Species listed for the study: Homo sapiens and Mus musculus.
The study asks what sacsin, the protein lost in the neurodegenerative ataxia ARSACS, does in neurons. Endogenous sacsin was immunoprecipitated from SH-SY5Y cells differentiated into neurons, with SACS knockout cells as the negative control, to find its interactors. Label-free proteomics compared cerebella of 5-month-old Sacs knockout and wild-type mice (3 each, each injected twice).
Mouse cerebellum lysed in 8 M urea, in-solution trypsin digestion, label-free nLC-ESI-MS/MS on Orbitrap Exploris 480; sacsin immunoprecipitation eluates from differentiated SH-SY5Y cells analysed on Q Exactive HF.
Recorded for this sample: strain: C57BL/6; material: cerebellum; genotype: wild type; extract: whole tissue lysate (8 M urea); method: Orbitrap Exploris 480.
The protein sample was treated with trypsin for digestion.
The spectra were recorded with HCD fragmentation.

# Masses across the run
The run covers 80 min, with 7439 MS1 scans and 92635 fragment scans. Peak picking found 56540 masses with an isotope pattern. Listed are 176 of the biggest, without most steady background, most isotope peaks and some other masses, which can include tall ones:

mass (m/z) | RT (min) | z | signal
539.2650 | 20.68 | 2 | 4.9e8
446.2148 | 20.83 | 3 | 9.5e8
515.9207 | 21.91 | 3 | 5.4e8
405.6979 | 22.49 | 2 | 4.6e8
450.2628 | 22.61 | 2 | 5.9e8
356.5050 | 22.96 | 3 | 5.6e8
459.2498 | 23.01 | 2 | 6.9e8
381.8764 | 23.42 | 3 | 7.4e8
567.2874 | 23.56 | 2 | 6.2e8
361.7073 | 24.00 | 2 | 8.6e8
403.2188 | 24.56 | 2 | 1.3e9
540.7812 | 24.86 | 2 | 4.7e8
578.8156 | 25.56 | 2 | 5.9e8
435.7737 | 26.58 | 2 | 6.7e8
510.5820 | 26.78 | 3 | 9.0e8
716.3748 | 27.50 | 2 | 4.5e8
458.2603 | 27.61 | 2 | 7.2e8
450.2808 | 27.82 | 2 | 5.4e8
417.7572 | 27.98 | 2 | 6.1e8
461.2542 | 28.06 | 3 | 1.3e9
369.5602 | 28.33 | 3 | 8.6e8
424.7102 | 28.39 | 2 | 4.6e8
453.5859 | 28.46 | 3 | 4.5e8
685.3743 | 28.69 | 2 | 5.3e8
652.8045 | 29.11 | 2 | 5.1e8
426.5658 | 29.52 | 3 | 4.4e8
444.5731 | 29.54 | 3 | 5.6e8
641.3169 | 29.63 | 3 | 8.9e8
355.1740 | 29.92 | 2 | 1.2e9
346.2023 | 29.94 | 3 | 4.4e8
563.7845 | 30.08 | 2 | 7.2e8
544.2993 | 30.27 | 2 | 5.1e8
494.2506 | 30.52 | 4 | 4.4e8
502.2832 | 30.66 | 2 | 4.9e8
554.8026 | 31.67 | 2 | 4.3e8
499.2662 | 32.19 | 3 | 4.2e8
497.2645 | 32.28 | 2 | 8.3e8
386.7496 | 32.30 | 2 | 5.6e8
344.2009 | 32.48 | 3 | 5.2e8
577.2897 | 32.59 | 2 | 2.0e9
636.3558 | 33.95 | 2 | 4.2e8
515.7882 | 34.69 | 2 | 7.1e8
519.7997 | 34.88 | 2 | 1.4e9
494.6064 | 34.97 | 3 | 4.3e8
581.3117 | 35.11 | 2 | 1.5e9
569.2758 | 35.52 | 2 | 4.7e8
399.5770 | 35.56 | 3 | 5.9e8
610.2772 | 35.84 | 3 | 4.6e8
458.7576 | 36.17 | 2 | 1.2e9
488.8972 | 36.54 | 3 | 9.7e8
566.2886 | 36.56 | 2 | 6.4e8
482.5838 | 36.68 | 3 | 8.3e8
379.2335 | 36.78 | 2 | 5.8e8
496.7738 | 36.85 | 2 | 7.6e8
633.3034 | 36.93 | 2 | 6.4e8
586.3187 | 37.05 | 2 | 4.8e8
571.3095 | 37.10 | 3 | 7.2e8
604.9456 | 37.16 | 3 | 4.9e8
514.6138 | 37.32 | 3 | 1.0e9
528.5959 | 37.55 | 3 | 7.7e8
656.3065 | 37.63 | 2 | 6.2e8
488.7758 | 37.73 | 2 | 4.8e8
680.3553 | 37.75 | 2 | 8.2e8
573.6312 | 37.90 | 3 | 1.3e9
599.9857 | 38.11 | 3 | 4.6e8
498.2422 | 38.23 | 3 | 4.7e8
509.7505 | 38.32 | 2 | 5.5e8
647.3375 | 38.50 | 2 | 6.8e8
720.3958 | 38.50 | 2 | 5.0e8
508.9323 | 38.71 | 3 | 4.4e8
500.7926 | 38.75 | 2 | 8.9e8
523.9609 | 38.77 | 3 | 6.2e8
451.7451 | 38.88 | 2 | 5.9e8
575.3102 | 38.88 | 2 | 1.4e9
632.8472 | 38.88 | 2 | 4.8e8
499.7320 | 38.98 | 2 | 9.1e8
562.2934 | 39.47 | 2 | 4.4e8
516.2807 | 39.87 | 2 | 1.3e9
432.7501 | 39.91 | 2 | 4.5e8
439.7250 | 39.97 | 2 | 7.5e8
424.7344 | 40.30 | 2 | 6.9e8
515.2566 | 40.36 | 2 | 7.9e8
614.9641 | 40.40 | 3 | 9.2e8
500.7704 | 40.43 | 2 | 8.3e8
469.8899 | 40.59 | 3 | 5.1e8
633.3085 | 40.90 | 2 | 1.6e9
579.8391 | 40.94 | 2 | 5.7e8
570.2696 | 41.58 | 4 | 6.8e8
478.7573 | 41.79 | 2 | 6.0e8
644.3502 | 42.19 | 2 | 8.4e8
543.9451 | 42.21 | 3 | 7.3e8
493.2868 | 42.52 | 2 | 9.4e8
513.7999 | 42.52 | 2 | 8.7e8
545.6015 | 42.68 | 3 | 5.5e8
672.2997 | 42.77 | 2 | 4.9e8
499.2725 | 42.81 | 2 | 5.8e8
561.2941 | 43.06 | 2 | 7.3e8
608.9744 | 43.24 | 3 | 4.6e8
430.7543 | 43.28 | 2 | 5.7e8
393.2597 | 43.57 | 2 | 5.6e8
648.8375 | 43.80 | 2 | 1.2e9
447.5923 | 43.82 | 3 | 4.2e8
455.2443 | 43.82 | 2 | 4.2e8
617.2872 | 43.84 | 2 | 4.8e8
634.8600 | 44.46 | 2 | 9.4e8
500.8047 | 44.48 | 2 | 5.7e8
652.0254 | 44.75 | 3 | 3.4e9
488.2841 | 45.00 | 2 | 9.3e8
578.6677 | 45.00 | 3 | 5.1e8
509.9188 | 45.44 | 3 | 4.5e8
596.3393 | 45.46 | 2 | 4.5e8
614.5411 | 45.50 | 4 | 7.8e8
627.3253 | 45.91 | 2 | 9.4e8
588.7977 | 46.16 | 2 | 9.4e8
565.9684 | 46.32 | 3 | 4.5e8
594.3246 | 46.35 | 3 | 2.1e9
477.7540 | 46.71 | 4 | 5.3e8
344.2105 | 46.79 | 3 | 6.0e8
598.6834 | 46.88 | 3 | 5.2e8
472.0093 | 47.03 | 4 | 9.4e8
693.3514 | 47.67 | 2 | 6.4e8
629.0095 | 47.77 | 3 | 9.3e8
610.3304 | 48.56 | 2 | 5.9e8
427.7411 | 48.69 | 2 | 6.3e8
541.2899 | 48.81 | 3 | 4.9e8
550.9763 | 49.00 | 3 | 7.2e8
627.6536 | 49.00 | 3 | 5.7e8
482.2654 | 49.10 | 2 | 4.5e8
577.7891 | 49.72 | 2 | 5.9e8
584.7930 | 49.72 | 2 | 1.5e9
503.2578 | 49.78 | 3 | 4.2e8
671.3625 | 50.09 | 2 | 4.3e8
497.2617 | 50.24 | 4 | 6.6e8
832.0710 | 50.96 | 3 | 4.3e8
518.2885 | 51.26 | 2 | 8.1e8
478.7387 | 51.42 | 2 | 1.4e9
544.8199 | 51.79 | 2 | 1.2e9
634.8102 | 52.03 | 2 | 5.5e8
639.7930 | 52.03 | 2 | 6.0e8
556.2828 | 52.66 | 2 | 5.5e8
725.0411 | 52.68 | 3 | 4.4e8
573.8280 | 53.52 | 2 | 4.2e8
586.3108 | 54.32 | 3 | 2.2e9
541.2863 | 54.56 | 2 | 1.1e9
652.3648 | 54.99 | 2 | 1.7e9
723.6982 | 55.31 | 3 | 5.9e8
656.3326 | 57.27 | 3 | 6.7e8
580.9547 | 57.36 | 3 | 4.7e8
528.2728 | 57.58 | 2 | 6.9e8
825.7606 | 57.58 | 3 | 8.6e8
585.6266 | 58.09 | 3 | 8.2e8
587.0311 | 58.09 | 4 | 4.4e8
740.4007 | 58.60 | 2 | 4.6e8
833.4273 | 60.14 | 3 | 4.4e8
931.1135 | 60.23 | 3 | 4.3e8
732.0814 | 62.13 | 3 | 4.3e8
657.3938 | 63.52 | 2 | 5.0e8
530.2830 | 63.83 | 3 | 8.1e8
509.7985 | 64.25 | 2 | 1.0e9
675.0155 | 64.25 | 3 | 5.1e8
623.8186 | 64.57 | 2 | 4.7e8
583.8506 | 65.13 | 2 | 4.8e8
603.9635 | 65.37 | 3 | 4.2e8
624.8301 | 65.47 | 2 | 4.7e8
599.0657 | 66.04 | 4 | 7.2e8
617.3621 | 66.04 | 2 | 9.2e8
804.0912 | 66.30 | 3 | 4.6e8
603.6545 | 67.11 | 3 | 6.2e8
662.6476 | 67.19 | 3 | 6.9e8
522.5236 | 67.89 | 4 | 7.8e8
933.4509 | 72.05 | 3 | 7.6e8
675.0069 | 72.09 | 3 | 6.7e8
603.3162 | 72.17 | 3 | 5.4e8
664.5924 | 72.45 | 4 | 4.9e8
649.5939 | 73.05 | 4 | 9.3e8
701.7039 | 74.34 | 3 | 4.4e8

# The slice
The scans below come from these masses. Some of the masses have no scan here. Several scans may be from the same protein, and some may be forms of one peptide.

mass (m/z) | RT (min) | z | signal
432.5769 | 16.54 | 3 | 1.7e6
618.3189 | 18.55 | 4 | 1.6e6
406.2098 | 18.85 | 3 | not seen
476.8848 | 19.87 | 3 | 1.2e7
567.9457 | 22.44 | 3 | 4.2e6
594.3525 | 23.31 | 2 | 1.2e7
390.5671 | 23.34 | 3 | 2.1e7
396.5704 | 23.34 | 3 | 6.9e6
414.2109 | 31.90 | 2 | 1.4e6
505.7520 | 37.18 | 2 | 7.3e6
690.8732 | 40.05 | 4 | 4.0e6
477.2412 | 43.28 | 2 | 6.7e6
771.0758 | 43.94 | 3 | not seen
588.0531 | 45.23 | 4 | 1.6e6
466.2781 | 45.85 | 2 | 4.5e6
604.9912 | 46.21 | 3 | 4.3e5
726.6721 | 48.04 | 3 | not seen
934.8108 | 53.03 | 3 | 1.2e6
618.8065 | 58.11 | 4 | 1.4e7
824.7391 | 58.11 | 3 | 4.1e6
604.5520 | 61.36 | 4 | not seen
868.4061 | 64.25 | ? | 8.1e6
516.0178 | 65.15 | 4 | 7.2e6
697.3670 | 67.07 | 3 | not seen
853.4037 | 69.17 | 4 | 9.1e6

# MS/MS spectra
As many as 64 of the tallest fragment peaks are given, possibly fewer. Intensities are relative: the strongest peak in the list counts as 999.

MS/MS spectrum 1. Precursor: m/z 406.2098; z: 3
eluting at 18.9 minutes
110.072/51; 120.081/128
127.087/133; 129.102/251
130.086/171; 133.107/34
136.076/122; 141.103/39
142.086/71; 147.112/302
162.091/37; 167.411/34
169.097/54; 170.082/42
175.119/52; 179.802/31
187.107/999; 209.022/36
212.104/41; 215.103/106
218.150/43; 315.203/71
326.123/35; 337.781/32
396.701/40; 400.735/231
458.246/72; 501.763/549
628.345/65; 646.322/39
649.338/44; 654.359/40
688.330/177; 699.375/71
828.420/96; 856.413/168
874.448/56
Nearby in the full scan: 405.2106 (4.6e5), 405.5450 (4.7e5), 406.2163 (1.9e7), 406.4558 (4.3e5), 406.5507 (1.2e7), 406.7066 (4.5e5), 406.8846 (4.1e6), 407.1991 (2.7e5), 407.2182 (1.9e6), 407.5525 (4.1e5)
Assignment: DVSDERLSPAK - 0.99
Ion assignments: {"129.102": "y1-H2O", "130.086": "y1-NH3", "141.103": "internal-PA-CO", "147.112": "y1", "169.097": "internal-PA", "187.107": "a2", "215.103": "b2", "218.150": "y2", "315.203": "y3", "400.735": "y7^2", "458.246": "y8^2", "501.763": "y9^2"}

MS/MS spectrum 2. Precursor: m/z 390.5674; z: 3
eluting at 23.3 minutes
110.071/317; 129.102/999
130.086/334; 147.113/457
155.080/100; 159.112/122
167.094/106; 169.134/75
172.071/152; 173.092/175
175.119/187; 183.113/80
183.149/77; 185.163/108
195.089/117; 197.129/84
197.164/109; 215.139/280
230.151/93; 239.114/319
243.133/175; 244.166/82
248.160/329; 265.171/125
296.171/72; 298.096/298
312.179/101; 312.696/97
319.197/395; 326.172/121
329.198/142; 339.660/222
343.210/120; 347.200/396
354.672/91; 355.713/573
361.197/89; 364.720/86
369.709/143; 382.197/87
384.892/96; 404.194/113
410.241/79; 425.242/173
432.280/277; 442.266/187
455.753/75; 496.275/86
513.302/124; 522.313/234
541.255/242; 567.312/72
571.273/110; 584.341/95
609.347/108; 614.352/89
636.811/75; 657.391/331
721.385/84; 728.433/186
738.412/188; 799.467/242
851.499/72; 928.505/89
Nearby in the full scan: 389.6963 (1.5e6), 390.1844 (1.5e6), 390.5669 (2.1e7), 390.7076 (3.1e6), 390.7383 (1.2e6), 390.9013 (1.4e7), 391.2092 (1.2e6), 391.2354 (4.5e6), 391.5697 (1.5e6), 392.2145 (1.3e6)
Assignment: KLEAAAT(-h2o)ALATK - 0.90
Ion assignments: {"129.102": "y1-H2O", "130.086": "y1-NH3", "147.113": "y1", "155.080": "internal-AT(-h2o)", "173.092": "internal-AT", "215.139": "internal-LE-CO", "230.151": "y2-H2O", "243.133": "internal-LE", "248.160": "y2", "319.197": "y3", "329.198": "y7^2", "355.713": "y8-H2O^2", "361.197": "b8-NH3^2", "364.720": "y8^2", "369.709": "b8^2", "384.892": "precursor-NH3^3", "425.242": "b4-NH3", "432.280": "y4", "442.266": "b4", "455.753": "y10-H2O^2", "496.275": "b5-NH3", "513.302": "b5", "567.312": "b6-NH3", "584.341": "b6", "657.391": "y7", "721.385": "b8-NH3", "728.433": "y8", "738.412": "b8", "799.467": "y9", "851.499": "b9", "928.505": "y10"}

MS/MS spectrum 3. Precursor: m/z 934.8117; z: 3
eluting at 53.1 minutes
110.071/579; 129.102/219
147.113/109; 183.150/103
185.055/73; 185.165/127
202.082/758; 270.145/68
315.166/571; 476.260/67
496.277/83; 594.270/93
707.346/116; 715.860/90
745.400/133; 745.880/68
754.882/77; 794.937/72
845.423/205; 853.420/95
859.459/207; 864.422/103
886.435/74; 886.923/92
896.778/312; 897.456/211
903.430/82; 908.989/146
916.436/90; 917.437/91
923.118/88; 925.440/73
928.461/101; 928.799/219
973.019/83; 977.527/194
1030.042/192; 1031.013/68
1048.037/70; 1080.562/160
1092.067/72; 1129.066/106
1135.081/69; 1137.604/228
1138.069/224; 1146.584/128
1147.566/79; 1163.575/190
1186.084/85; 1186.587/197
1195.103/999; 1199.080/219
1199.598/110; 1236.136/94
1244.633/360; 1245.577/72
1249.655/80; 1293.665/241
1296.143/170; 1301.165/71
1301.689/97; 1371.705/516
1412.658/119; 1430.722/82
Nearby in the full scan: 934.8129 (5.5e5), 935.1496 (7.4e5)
Assignment: SNLVDNTNQVEVLQRDPSSPLYSVK - 0.99
Ion assignments: {"129.102": "y1-H2O", "147.113": "y1", "185.055": "b2-NH3", "202.082": "b2", "315.166": "b3", "496.277": "y4", "745.400": "y13^2", "794.937": "y14^2", "859.459": "y15^2", "908.989": "y16^2", "928.799": "precursor-H2O^3", "973.019": "y17^2", "977.527": "y9", "1030.042": "y18^2", "1080.562": "y19^2", "1129.066": "y20-NH3^2", "1186.084": "y21-H2O^2", "1186.587": "y21-NH3^2", "1195.103": "y21^2", "1236.136": "y22-NH3^2", "1244.633": "y22^2", "1301.165": "y23^2"}

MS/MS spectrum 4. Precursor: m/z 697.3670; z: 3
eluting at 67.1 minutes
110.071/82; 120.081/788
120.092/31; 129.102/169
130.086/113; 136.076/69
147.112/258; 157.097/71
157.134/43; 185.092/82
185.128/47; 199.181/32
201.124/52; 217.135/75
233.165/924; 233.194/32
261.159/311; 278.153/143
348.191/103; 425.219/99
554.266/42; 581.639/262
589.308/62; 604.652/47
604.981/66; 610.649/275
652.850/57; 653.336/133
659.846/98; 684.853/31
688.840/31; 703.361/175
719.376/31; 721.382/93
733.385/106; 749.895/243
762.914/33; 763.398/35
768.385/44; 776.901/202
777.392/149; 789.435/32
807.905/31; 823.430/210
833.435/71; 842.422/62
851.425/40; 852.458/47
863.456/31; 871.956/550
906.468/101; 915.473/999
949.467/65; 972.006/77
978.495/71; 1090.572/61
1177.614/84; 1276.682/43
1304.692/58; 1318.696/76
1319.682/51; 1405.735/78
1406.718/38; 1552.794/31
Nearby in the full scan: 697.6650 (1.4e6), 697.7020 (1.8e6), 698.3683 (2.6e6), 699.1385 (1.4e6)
Assignment: FISPFGHGLRPLDVEFMK - 0.99
Ion assignments: {"110.071": "imm. H", "120.081": "imm. F", "129.102": "y1-H2O", "130.086": "y1-NH3", "147.112": "y1", "157.097": "internal-SP-CO", "185.092": "internal-SP", "201.124": "internal-IS", "233.165": "a2", "261.159": "b2", "278.153": "y2", "348.191": "b3", "425.219": "y3", "554.266": "y4", "581.639": "y15^3", "610.649": "y16^3", "652.850": "y11^2", "653.336": "y5", "719.376": "b13^2", "721.382": "y12^2", "749.895": "y13^2", "768.385": "b7-H2O", "823.430": "y14^2", "833.435": "b15^2", "863.456": "y15-NH3^2", "871.956": "y15^2", "906.468": "y16-H2O^2", "915.473": "y16^2", "972.006": "y17^2", "978.495": "y8", "1304.692": "y11"}

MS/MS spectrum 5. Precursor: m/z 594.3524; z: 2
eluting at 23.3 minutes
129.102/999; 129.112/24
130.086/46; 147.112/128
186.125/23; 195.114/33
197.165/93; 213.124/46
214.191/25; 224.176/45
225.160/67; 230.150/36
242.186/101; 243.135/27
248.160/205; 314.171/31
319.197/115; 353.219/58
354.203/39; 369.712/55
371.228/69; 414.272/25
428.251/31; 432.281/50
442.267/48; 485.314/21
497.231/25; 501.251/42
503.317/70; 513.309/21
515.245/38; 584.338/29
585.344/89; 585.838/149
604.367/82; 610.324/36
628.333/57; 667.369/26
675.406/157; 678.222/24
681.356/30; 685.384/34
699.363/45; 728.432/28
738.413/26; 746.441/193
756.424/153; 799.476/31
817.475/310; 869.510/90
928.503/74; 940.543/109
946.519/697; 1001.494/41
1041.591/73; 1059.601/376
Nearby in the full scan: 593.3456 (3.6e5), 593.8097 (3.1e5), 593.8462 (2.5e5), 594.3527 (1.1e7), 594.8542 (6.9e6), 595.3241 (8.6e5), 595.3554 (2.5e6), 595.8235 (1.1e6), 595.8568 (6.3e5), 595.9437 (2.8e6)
Relative to scan 2, this peptide measures about 18.01 Da heavier. Shared peaks include that scan's b4, b6, y1, y2, y3 and y4. Moved by the same mass: that scan's b8 to 756.424, b9 to 869.510, y7 to 675.406, y8 to 746.441, y9 to 817.475.
Assignment: KLEAAATALATK - 0.99
Ion assignments: {"129.102": "y1-H2O", "130.086": "y1-NH3", "147.112": "y1", "214.191": "a2", "224.176": "b2-H2O", "225.160": "b2-NH3", "230.150": "y2-H2O", "242.186": "b2", "243.135": "internal-LE", "248.160": "y2", "314.171": "internal-LEA", "319.197": "y3", "353.219": "b3-H2O", "354.203": "b3-NH3", "369.712": "b8-H2O^2", "371.228": "b3", "414.272": "y4-H2O", "432.281": "y4", "442.267": "b4", "503.317": "y5", "584.338": "b6", "585.344": "precursor-H2O^2", "585.838": "precursor-NH3^2", "604.367": "y6", "667.369": "b7-H2O", "675.406": "y7", "685.384": "b7", "728.432": "y8-H2O", "738.413": "b8-H2O", "746.441": "y8", "756.424": "b8", "817.475": "y9", "869.510": "b9", "928.503": "y10-H2O", "940.543": "b10", "946.519": "y10", "1041.591": "b11", "1059.601": "y11"}

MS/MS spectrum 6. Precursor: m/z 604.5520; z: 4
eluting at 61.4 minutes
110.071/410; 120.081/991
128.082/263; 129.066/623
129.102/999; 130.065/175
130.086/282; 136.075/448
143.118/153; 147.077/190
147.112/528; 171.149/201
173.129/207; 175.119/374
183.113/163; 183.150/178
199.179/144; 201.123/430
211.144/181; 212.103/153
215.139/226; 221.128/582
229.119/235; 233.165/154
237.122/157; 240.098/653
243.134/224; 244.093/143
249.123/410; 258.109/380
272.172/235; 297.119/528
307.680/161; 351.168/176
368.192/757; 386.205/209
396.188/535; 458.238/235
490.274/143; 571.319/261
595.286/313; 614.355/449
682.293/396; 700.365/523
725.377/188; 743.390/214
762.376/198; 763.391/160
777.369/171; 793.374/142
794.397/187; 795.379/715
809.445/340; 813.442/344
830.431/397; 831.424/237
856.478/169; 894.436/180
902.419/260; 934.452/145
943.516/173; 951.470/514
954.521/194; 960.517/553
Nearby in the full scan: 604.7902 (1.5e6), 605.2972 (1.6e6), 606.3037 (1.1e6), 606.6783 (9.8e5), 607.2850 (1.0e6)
Assignment: GRLYPWGIVEVENPGHCDFVK - 0.80
Ion assignments: {"110.071": "imm. H", "120.081": "imm. F", "129.102": "y1-H2O", "130.086": "y1-NH3", "136.075": "imm. Y", "147.112": "y1", "490.274": "b4", "700.365": "b12^2", "793.374": "y14^2", "830.431": "b7", "894.436": "b16-NH3^2", "902.419": "y8", "943.516": "b8"}

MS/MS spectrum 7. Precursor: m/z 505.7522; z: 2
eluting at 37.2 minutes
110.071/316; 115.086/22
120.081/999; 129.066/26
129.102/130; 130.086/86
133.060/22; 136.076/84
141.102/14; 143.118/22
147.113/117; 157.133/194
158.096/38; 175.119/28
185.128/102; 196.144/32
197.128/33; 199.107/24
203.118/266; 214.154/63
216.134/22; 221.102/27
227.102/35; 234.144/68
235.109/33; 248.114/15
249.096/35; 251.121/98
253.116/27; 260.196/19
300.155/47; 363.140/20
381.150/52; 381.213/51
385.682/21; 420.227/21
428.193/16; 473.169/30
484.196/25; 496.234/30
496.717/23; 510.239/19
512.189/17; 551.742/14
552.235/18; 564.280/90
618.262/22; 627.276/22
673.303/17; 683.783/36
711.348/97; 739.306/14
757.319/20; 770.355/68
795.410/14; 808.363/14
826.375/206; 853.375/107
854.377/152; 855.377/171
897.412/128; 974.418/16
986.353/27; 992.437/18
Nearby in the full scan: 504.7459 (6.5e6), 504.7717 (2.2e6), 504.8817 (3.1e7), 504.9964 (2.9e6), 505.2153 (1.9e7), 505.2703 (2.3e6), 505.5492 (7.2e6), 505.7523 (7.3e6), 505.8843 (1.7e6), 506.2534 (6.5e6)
Assignment: LADFGSC(cam)LK - 0.99
Ion assignments: {"120.081": "imm. F", "129.102": "y1-H2O", "130.086": "y1-NH3", "147.113": "y1", "157.133": "a2", "185.128": "b2", "260.196": "y2", "300.155": "b3", "420.227": "y3", "564.280": "y5", "711.348": "y6", "808.363": "y7-H2O", "826.375": "y7", "897.412": "y8"}

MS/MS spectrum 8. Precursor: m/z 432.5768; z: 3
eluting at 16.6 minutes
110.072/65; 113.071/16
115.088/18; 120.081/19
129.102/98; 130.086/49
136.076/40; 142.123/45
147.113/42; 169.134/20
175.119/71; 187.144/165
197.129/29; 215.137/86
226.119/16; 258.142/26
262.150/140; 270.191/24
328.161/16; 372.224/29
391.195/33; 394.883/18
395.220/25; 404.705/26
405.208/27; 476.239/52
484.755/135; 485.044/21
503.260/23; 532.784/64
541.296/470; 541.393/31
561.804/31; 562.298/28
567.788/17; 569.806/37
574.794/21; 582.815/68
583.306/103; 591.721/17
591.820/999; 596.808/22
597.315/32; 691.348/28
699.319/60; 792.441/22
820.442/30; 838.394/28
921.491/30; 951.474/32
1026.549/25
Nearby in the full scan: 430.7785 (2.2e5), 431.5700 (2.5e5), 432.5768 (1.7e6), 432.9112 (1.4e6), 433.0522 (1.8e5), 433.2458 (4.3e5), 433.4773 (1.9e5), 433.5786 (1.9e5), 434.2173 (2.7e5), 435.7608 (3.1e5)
Assignment: ITILRGNHESR - 0.50; else ITLLRGNHESR - 0.25; else ITLIRGNHESR - 0.25
Mass alone cannot separate the I and L versions.
Ion assignments, assuming the first: {"110.072": "imm. H", "175.119": "y1", "187.144": "a2", "197.129": "b2-H2O", "215.137": "b2", "262.150": "y2", "270.191": "internal-LR", "391.195": "y3", "394.883": "y10^3", "395.220": "y10^3 iso1", "476.239": "y8-NH3^2", "484.755": "y8^2", "532.784": "y9-NH3^2", "541.296": "y9^2", "582.815": "y10-H2O^2", "583.306": "y10-NH3^2", "591.820": "y10^2", "699.319": "y6", "838.394": "y7-NH3", "951.474": "y8-NH3"}

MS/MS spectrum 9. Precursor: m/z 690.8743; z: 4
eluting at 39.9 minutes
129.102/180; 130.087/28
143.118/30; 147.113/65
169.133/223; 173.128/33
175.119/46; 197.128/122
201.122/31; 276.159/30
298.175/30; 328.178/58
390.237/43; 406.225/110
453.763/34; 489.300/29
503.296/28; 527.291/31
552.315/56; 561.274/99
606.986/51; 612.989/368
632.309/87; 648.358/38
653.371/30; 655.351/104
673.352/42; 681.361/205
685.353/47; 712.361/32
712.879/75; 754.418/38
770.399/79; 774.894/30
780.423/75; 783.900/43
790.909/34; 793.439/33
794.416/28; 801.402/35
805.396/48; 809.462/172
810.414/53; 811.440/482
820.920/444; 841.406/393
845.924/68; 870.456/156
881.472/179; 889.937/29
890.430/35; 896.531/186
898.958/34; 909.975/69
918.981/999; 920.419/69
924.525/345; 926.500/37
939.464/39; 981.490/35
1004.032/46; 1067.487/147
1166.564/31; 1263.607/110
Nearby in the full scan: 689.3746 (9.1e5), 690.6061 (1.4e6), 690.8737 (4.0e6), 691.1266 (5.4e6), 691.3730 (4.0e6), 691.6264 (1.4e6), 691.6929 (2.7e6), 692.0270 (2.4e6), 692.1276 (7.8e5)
Assignment: QRELQVGIPVTDEAGQRLGHSVTAAK - 0.99
Ion assignments: {"129.102": "y1-H2O", "130.087": "y1-NH3", "147.113": "y1", "169.133": "internal-PV-CO", "197.128": "internal-PV", "201.122": "y2-NH3", "298.175": "internal-PVT", "328.178": "b5^2", "390.237": "y4", "406.225": "b7^2", "453.763": "b8-H2O^2", "489.300": "y5", "527.291": "b4", "552.315": "b10-NH3^2", "612.989": "y18^3", "648.358": "y13^2", "655.351": "b5", "712.879": "y14^2", "754.418": "b6", "770.399": "y15^2", "793.439": "b7-H2O", "794.416": "b7-NH3", "811.440": "b7", "820.920": "y16^2", "870.456": "y17^2", "896.531": "a8", "909.975": "y18-H2O^2", "918.981": "y18^2", "924.525": "b8", "1004.032": "y20^2"}

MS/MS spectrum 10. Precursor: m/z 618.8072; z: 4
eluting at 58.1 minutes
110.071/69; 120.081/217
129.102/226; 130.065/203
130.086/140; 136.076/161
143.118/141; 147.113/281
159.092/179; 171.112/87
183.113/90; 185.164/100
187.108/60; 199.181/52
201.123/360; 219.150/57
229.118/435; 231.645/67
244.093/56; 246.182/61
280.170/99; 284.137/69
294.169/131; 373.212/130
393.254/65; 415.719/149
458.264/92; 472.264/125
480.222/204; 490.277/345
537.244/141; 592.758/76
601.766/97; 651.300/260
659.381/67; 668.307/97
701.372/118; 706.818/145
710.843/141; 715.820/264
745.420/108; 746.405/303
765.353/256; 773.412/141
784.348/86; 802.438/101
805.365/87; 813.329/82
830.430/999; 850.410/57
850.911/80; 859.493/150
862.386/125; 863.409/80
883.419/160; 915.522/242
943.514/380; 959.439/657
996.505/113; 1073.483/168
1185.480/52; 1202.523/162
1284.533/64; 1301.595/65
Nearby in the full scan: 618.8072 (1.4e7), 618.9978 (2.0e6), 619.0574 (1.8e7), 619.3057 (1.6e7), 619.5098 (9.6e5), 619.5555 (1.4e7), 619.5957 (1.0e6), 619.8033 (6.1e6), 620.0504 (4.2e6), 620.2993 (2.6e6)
Assignment: GRLYPWGIVEVENPGHC(cam)DFVK - 0.99
Ion assignments: {"110.071": "imm. H", "120.081": "imm. F", "129.102": "y1-H2O", "130.086": "y1-NH3", "136.076": "imm. Y", "143.118": "internal-GI-CO", "147.113": "y1", "159.092": "imm. W", "171.112": "internal-GI", "201.123": "internal-VE-CO", "229.118": "internal-VE", "244.093": "internal-EN", "246.182": "y2", "284.137": "internal-PW", "294.169": "b5^2", "415.719": "b7^2", "472.264": "b8^2", "480.222": "y8^2", "490.277": "b4", "537.244": "y9^2", "592.758": "y10-H2O^2", "601.766": "y10^2", "651.300": "y11^2", "668.307": "y5", "706.818": "y12-H2O^2", "715.820": "y12^2", "765.353": "y13^2", "773.412": "b6", "802.438": "a7", "805.365": "y6", "830.430": "b7", "850.410": "y15^2", "850.911": "y15^2 iso1", "862.386": "y7", "915.522": "a8", "943.514": "b8", "959.439": "y8", "1073.483": "y9", "1202.523": "y10", "1301.595": "y11"}

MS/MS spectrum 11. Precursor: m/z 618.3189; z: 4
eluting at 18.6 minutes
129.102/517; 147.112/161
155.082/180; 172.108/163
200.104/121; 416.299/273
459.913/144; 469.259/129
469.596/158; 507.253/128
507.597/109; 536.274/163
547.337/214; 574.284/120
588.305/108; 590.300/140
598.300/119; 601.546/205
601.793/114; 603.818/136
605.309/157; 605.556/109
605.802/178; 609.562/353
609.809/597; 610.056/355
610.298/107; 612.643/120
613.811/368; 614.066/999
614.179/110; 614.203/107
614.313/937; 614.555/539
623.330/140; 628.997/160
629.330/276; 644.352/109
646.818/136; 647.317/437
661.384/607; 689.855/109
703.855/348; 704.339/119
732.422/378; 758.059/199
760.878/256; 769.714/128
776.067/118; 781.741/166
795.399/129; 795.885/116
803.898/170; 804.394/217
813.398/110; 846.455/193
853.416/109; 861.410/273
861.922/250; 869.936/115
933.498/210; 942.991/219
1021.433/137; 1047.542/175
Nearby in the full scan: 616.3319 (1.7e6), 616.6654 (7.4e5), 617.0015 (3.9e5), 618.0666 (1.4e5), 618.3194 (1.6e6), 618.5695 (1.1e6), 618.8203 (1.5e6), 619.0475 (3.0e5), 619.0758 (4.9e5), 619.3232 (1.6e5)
Assignment: QAEEKPQRTQNINSNANMLRK - 0.99
Ion assignments: {"129.102": "y1-H2O", "147.112": "y1", "172.108": "a2", "200.104": "b2", "416.299": "y3", "547.337": "y4", "590.300": "b10-NH3^2", "613.811": "precursor-H2O^4", "614.066": "precursor-NH3^4", "614.313": "precursor-NH3^4 iso1", "628.997": "y16^3", "629.330": "y11-NH3^2", "644.352": "y5-NH3", "646.818": "b11-H2O^2", "647.317": "b11-NH3^2", "661.384": "y5", "703.855": "b12-NH3^2", "732.422": "y6", "760.878": "b13-NH3^2", "803.898": "b14-H2O^2", "804.394": "b14-NH3^2", "846.455": "y7", "861.410": "b15-NH3^2", "869.936": "b15^2", "933.498": "y8", "942.991": "y16^2", "1047.542": "y9"}

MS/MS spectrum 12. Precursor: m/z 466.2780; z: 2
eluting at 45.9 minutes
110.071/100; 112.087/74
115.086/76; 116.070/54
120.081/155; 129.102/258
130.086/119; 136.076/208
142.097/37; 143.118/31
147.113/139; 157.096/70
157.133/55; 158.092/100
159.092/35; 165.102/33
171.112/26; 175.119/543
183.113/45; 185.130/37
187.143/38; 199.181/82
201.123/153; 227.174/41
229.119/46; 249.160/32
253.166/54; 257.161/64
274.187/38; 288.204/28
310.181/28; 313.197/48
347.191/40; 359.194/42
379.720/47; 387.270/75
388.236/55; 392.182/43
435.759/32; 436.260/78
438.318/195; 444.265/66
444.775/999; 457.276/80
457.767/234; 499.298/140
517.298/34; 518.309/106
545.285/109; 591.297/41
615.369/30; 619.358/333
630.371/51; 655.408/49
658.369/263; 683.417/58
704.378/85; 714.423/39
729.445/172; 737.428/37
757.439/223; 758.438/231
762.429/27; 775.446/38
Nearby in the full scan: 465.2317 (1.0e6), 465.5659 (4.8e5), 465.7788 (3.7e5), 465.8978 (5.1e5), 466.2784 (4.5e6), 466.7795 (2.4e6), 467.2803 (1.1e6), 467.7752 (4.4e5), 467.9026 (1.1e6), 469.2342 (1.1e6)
Assignment: (carb)-LRTMLVR - 0.85
Ion assignments: {"112.087": "imm. R-NH3", "129.102": "a1", "157.096": "b1", "158.092": "y1-NH3", "175.119": "y1", "257.161": "y2-NH3", "274.187": "y2", "310.181": "y5^2", "313.197": "b2", "379.720": "y6-NH3^2", "387.270": "y3", "388.236": "y6^2", "457.276": "precursor-H2O^2", "457.767": "precursor-NH3^2", "518.309": "y4", "545.285": "b4", "619.358": "y5", "630.371": "a5", "658.369": "b5", "729.445": "a6", "757.439": "b6", "758.438": "y6-NH3", "775.446": "y6"}

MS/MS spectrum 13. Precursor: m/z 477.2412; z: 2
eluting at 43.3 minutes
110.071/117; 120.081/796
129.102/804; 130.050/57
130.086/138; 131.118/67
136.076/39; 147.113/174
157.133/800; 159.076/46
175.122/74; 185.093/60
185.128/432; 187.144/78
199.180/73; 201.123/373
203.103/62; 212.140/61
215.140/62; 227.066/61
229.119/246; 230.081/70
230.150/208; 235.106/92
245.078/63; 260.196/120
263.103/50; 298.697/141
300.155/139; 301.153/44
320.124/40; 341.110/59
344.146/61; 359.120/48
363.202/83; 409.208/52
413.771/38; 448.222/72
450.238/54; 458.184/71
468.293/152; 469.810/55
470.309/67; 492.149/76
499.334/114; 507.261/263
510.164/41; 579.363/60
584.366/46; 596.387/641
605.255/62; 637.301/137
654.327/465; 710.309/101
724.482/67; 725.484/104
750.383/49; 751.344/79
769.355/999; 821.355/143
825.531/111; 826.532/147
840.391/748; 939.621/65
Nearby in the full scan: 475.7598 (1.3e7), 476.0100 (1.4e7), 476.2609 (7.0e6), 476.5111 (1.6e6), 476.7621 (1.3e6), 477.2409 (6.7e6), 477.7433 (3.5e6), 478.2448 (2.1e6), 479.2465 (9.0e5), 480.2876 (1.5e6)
Relative to scan 7, this peptide measures about 57.02 Da lighter. Shared peaks include scan 7's b2, b3, y1 and y2. Moved by the same mass: scan 7's y3 to 363.202, y5 to 507.261, y6 to 654.327, y7 to 769.355, y8 to 840.391.
Assignment: LADFGSCLK - 0.99
Ion assignments: {"120.081": "imm. F", "129.102": "y1-H2O", "130.086": "y1-NH3", "147.113": "y1", "157.133": "a2", "185.128": "b2", "235.106": "internal-DF-CO", "260.196": "y2", "263.103": "internal-DF", "300.155": "b3", "320.124": "internal-DFG", "363.202": "y3", "450.238": "y4", "507.261": "y5", "637.301": "y6-NH3", "654.327": "y6", "751.344": "y7-H2O", "769.355": "y7", "840.391": "y8"}

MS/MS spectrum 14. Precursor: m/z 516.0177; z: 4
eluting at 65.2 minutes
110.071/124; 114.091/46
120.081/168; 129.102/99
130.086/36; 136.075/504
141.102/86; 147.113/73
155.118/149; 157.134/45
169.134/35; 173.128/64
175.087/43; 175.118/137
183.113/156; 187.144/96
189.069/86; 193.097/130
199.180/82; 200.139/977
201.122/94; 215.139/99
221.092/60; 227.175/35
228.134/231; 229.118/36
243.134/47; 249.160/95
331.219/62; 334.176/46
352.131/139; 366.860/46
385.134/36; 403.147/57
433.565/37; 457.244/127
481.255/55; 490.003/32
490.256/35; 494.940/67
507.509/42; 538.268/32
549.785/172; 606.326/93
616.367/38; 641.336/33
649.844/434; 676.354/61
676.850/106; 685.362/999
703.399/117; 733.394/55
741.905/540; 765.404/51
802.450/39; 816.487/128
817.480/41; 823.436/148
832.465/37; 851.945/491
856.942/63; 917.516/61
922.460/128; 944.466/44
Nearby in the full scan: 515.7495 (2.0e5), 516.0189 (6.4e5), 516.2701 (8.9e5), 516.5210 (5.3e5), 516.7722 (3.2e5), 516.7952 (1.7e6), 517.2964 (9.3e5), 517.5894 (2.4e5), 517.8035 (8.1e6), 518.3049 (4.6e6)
Assignment: NIMGYIASLHELASTERR - 0.99
Ion assignments: {"110.071": "imm. H", "136.075": "imm. Y", "173.128": "internal-SL-CO", "175.118": "y1", "183.113": "internal-SL-H2O", "189.069": "internal-MG", "193.097": "internal-GY-CO", "200.139": "a2", "201.122": "internal-SL", "215.139": "internal-EL-CO", "221.092": "internal-GY", "228.134": "b2", "243.134": "internal-EL", "331.219": "y2", "334.176": "internal-GYI", "352.131": "internal-MGY", "366.860": "y9^3", "433.565": "y11^3", "457.244": "y12^3", "481.255": "y8^2", "494.940": "y13^3", "549.785": "y9^2", "606.326": "y10^2", "641.336": "y11-NH3^2", "649.844": "y11^2", "676.354": "y12-H2O^2", "676.850": "y12-NH3^2", "685.362": "y12^2", "733.394": "y13-NH3^2", "741.905": "y13^2", "823.436": "y14^2", "832.465": "y7", "851.945": "y15^2"}

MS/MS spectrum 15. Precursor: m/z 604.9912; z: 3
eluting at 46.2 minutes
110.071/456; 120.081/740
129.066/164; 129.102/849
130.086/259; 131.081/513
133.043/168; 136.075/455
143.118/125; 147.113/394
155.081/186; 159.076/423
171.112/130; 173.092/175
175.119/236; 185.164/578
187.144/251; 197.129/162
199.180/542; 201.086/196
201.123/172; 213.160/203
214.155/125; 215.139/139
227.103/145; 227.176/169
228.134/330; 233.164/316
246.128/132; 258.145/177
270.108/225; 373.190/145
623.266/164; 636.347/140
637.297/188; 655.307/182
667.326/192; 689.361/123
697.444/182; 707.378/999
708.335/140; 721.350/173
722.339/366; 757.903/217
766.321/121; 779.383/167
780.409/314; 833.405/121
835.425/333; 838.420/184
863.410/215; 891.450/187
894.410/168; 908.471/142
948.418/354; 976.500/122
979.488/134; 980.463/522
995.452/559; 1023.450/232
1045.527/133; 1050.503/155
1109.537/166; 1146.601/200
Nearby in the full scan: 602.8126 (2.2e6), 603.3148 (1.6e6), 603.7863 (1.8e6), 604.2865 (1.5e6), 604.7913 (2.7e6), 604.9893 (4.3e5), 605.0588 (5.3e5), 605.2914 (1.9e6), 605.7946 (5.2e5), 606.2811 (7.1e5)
Assignment: AGVATPGLTEDQLWRAK - 0.90
Ion assignments: {"129.066": "b2", "129.102": "y1-H2O", "130.086": "y1-NH3", "147.113": "y1", "201.123": "y2-NH3", "228.134": "b3", "707.378": "y12^2", "757.903": "y13^2", "1146.601": "y9"}

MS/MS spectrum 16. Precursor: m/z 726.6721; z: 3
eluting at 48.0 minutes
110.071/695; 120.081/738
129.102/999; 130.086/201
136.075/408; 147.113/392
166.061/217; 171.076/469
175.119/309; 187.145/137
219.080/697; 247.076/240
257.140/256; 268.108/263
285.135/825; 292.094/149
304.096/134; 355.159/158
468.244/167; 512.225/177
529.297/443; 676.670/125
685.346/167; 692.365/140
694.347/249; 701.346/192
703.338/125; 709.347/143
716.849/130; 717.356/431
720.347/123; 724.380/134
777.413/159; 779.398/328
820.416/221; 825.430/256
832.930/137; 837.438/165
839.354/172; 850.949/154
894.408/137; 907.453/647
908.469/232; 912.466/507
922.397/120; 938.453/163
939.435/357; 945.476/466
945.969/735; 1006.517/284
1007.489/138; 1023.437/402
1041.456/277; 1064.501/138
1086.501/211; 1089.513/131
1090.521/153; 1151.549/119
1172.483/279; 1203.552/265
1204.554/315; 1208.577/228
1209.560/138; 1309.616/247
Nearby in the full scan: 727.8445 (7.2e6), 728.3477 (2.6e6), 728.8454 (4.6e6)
Assignment: ARMMEYGTTMVSYQPLGDK - 0.90
Ion assignments: {"129.102": "y1-H2O", "130.086": "y1-NH3", "136.075": "imm. Y", "147.113": "y1", "512.225": "b9-H2O^2", "529.297": "y5", "820.416": "y7", "839.354": "b7", "907.453": "y8", "922.397": "b8-H2O", "1006.517": "y9", "1023.437": "b9-H2O", "1041.456": "b9", "1172.483": "b10"}

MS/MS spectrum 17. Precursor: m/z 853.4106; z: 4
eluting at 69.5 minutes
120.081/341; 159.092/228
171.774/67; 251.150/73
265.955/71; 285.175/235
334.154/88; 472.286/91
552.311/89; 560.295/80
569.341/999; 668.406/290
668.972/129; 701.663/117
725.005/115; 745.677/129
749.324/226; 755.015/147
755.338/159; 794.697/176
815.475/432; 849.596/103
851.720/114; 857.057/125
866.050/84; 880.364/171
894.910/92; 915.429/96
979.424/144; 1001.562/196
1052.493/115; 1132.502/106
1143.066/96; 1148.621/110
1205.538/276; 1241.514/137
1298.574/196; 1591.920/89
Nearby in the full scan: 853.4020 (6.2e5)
Assignment: NREGYEMVFDGKPQHTNVC(cam)FWFVPPSLR - 0.90
Ion assignments: {"120.081": "imm. F", "159.092": "imm. W", "285.175": "y5^2", "334.154": "internal-FW", "472.286": "y4", "552.311": "y5-NH3", "569.341": "y5", "668.406": "y6", "701.663": "b18^3", "749.324": "b6", "755.015": "b19^3", "815.475": "y7", "866.050": "b21^3", "880.364": "b7", "894.910": "b15^2", "979.424": "b8", "1001.562": "y8", "1143.066": "y19^2", "1148.621": "y9", "1205.538": "b20^2", "1241.514": "b10", "1298.574": "b21^2"}

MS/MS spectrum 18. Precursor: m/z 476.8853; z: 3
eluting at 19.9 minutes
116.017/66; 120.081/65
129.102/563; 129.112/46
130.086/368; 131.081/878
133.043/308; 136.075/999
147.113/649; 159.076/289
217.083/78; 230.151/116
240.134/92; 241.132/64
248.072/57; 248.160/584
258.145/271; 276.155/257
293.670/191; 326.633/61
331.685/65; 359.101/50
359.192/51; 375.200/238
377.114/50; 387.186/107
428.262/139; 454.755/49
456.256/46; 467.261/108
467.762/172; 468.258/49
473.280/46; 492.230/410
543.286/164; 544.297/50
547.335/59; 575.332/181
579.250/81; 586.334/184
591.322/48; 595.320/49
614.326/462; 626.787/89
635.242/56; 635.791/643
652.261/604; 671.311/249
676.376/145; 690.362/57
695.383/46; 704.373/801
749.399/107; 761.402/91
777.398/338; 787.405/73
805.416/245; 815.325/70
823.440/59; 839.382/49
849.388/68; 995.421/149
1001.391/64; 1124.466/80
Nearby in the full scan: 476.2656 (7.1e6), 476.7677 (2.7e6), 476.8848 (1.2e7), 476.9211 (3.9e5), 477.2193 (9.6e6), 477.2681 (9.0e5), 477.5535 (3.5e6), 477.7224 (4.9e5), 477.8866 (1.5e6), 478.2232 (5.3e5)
Assignment: SALRDAYC(cam)SEEK - 0.99
Ion assignments: {"129.102": "y1-H2O", "129.112": "imm. R", "130.086": "y1-NH3", "131.081": "a2", "133.043": "imm. C(cam)", "136.075": "imm. Y", "147.113": "y1", "159.076": "b2", "217.083": "internal-SE", "248.072": "internal-C(cam)S", "258.145": "y2-H2O", "276.155": "y2", "326.633": "y5^2", "359.101": "internal-C(cam)SE-H2O", "377.114": "internal-C(cam)SE", "387.186": "y3-H2O", "428.262": "b4", "456.256": "internal-ALRD", "492.230": "y4", "543.286": "b5", "579.250": "y9^2", "586.334": "a6", "614.326": "b6", "626.787": "y10-H2O^2", "635.791": "y10^2", "652.261": "y5", "671.311": "y11^2", "815.325": "y6", "1001.391": "y8"}

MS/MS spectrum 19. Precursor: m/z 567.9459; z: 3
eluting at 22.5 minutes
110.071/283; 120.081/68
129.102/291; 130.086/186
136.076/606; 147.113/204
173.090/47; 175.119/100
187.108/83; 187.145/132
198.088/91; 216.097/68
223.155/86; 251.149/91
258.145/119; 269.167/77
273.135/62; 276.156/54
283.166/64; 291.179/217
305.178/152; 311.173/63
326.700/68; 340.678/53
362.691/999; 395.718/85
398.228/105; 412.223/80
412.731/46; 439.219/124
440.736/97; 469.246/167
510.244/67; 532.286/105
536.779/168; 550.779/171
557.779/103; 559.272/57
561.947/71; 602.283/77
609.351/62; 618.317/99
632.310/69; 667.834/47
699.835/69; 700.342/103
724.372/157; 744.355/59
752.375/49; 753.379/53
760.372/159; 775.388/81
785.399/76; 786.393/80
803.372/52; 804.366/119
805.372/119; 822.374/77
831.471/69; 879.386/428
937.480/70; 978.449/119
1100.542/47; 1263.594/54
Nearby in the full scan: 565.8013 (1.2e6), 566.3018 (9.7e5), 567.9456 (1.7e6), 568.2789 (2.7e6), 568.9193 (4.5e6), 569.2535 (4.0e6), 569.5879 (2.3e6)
Assignment: TIRTHDVGGYYYEK - 0.99
Ion assignments: {"110.071": "imm. H", "129.102": "y1-H2O", "130.086": "y1-NH3", "136.076": "imm. Y", "147.113": "y1", "187.145": "a2", "258.145": "y2-H2O", "276.156": "y2", "305.178": "b5^2", "362.691": "b6^2", "412.223": "b7^2", "439.219": "y3", "440.736": "b8^2", "469.246": "b9^2", "510.244": "internal-RTHD", "550.779": "b10^2", "561.947": "precursor-H2O^3", "602.283": "y4", "609.351": "b5", "632.310": "b11^2", "724.372": "b6", "744.355": "y12^2", "804.366": "y6-H2O", "805.372": "y6-H2O iso1", "822.374": "y6", "879.386": "y7", "937.480": "b9", "978.449": "y8", "1100.542": "b10", "1263.594": "b11"}

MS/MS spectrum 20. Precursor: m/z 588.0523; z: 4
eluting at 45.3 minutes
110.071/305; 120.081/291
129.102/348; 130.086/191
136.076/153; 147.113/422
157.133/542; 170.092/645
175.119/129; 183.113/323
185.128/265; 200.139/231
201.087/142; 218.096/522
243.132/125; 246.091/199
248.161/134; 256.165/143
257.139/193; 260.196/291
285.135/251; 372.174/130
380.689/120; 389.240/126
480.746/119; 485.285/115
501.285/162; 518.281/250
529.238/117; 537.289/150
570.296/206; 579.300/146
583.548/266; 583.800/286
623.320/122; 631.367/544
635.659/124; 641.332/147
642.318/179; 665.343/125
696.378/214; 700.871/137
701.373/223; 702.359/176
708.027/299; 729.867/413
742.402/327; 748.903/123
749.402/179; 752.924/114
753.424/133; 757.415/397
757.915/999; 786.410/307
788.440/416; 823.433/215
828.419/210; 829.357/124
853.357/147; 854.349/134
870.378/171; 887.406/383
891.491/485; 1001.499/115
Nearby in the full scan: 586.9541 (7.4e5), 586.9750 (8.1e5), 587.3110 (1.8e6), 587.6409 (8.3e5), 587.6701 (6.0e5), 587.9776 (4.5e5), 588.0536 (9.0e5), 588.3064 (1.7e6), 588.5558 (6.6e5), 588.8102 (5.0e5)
Assignment: QVAEVNHLEQQLEEANSVRR - 0.90
Ion assignments: {"110.071": "imm. H", "175.119": "y1", "200.139": "a2", "372.174": "internal-LEE", "380.689": "b7-H2O^2", "480.746": "y8^2", "537.289": "y9^2", "570.296": "y14^3", "583.548": "precursor-H2O^4", "583.800": "precursor-NH3^4", "623.320": "b6-H2O", "631.367": "y5", "641.332": "b6", "665.343": "y11^2", "708.027": "y18^3", "729.867": "y12^2", "786.410": "y13^2"}

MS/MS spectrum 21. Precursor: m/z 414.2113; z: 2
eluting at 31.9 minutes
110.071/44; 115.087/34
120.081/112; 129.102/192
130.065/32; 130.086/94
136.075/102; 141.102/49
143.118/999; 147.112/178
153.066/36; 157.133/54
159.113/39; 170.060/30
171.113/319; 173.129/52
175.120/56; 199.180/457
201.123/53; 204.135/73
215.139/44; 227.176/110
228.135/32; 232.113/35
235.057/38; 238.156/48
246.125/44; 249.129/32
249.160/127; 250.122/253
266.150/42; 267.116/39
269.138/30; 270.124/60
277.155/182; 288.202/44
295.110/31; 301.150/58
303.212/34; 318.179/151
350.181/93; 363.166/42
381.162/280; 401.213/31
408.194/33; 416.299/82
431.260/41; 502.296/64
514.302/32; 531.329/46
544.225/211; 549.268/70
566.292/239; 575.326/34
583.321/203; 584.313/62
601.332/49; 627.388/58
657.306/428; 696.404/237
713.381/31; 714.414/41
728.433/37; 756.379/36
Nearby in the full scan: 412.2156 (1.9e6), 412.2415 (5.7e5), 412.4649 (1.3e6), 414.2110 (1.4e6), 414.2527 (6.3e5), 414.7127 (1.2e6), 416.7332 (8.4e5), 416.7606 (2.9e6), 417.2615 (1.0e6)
Assignment: AVLYMCK - 0.99
Ion assignments: {"129.102": "y1-H2O", "130.086": "y1-NH3", "136.075": "imm. Y", "143.118": "a2", "147.112": "y1", "171.113": "b2", "232.113": "y2-H2O", "235.057": "internal-MC", "249.160": "internal-LY-CO", "250.122": "y2", "267.116": "internal-YM-CO", "277.155": "internal-LY", "295.110": "internal-YM", "381.162": "y3", "408.194": "internal-LYM", "544.225": "y4", "657.306": "y5", "756.379": "y6"}

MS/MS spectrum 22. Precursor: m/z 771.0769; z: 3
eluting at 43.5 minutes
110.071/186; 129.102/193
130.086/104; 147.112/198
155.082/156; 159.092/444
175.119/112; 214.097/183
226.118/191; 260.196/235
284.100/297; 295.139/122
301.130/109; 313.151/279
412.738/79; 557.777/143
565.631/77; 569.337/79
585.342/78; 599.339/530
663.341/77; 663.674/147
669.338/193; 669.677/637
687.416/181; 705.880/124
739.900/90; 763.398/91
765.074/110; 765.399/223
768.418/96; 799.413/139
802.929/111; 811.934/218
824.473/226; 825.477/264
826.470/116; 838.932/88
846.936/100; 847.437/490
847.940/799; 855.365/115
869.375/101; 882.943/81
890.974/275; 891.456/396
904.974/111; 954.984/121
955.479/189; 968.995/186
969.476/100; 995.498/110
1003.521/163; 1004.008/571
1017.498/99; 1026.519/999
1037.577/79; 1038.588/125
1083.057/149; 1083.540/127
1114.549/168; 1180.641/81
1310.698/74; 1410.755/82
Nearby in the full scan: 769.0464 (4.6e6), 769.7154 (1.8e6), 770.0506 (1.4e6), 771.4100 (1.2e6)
Assignment: RSENRVVVSGLPPSGSWQDLK - 0.90
Ion assignments: {"129.102": "y1-H2O", "130.086": "y1-NH3", "147.112": "y1", "159.092": "imm. W", "260.196": "y2", "557.777": "y10^2", "599.339": "b11^2", "739.900": "b14^2", "765.074": "precursor-H2O^3", "765.399": "precursor-NH3^3", "768.418": "b15^2", "802.929": "b16-H2O^2", "811.934": "b16^2", "904.974": "b17^2", "968.995": "b18^2", "1017.498": "y9", "1026.519": "b19^2", "1083.057": "b20^2", "1114.549": "y10", "1180.641": "b11-NH3"}

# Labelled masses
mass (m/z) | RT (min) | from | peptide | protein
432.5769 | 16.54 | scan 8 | ITILRGNHESR (I or L uncertain) | Ppp2ca (or a close relative)
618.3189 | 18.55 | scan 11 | QAEEKPQRTQNINSNANMLRK | Ckap5
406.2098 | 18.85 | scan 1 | DVSDERLSPAK | Map1b
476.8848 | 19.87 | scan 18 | SALRDAYC(cam)SEEK | Map1b
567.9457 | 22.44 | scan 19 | TIRTHDVGGYYYEK | Map1b
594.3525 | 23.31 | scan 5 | KLEAAATALATK | Rpl4
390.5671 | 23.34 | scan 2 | KLEAAAT(-h2o)ALATK | Rpl4
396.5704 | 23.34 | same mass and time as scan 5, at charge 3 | KLEAAATALATK | Rpl4
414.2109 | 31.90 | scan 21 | AVLYMCK | Ptgds
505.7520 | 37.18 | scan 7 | LADFGSC(cam)LK | Cdc42bpa (or a close relative)
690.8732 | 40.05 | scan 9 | QRELQVGIPVTDEAGQRLGHSVTAAK | Sfxn3
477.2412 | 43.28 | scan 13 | LADFGSCLK | Cdc42bpa (or a close relative)
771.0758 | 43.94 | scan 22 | RSENRVVVSGLPPSGSWQDLK | Srsf1
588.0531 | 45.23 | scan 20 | QVAEVNHLEQQLEEANSVRR | Cdc42bpa
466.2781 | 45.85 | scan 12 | (carb)-LRTMLVR | Septin4
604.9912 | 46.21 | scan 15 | AGVATPGLTEDQLWRAK | Sfxn3
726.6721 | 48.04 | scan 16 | ARMMEYGTTMVSYQPLGDK | Gad2
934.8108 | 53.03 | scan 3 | SNLVDNTNQVEVLQRDPSSPLYSVK | Ddx19a
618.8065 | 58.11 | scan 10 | GRLYPWGIVEVENPGHC(cam)DFVK | Septin4
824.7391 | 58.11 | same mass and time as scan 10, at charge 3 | GRLYPWGIVEVENPGHC(cam)DFVK | Septin4
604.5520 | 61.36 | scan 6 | GRLYPWGIVEVENPGHCDFVK (uncertain) | Septin4, if the peptide is right
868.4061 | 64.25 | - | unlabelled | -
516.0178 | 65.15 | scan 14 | NIMGYIASLHELASTERR | Als2
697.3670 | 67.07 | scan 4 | FISPFGHGLRPLDVEFMK | Septin4
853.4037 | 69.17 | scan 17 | NREGYEMVFDGKPQHTNVC(cam)FWFVPPSLR | Gad2

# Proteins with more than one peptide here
- Scans 1, 18 and 19: 3 peptides of Microtubule-associated protein 1B (Map1b, P14873). These scans cover residues 1217-1228, 1240-1250 and 1891-1904 of its 2464 residues.
- Scans 4, 10 and 12: 3 peptides of Septin-4 (Septin4, P28661). These scans cover residues 259-276 and 362-389 of its 478 residues. Scan 6 may belong here too.
- Scans 7, 13 and 20: 2 peptides of Serine/threonine-protein kinase MRCK alpha (Cdc42bpa, Q3UU96). These scans cover residues 217-225 and 502-521 of its 1719 residues. 1 of the peptides could also come from a close relative.
- Scans 9 and 15: 2 peptides of Sideroflexin-3 (Sfxn3, Q91V61). These scans cover residues 55-71 and 197-222 of its 321 residues.
- Scans 16 and 17: 2 peptides of Glutamate decarboxylase 2 (Gad2, P48320). These scans cover residues 487-514 and 535-553 of its 585 residues.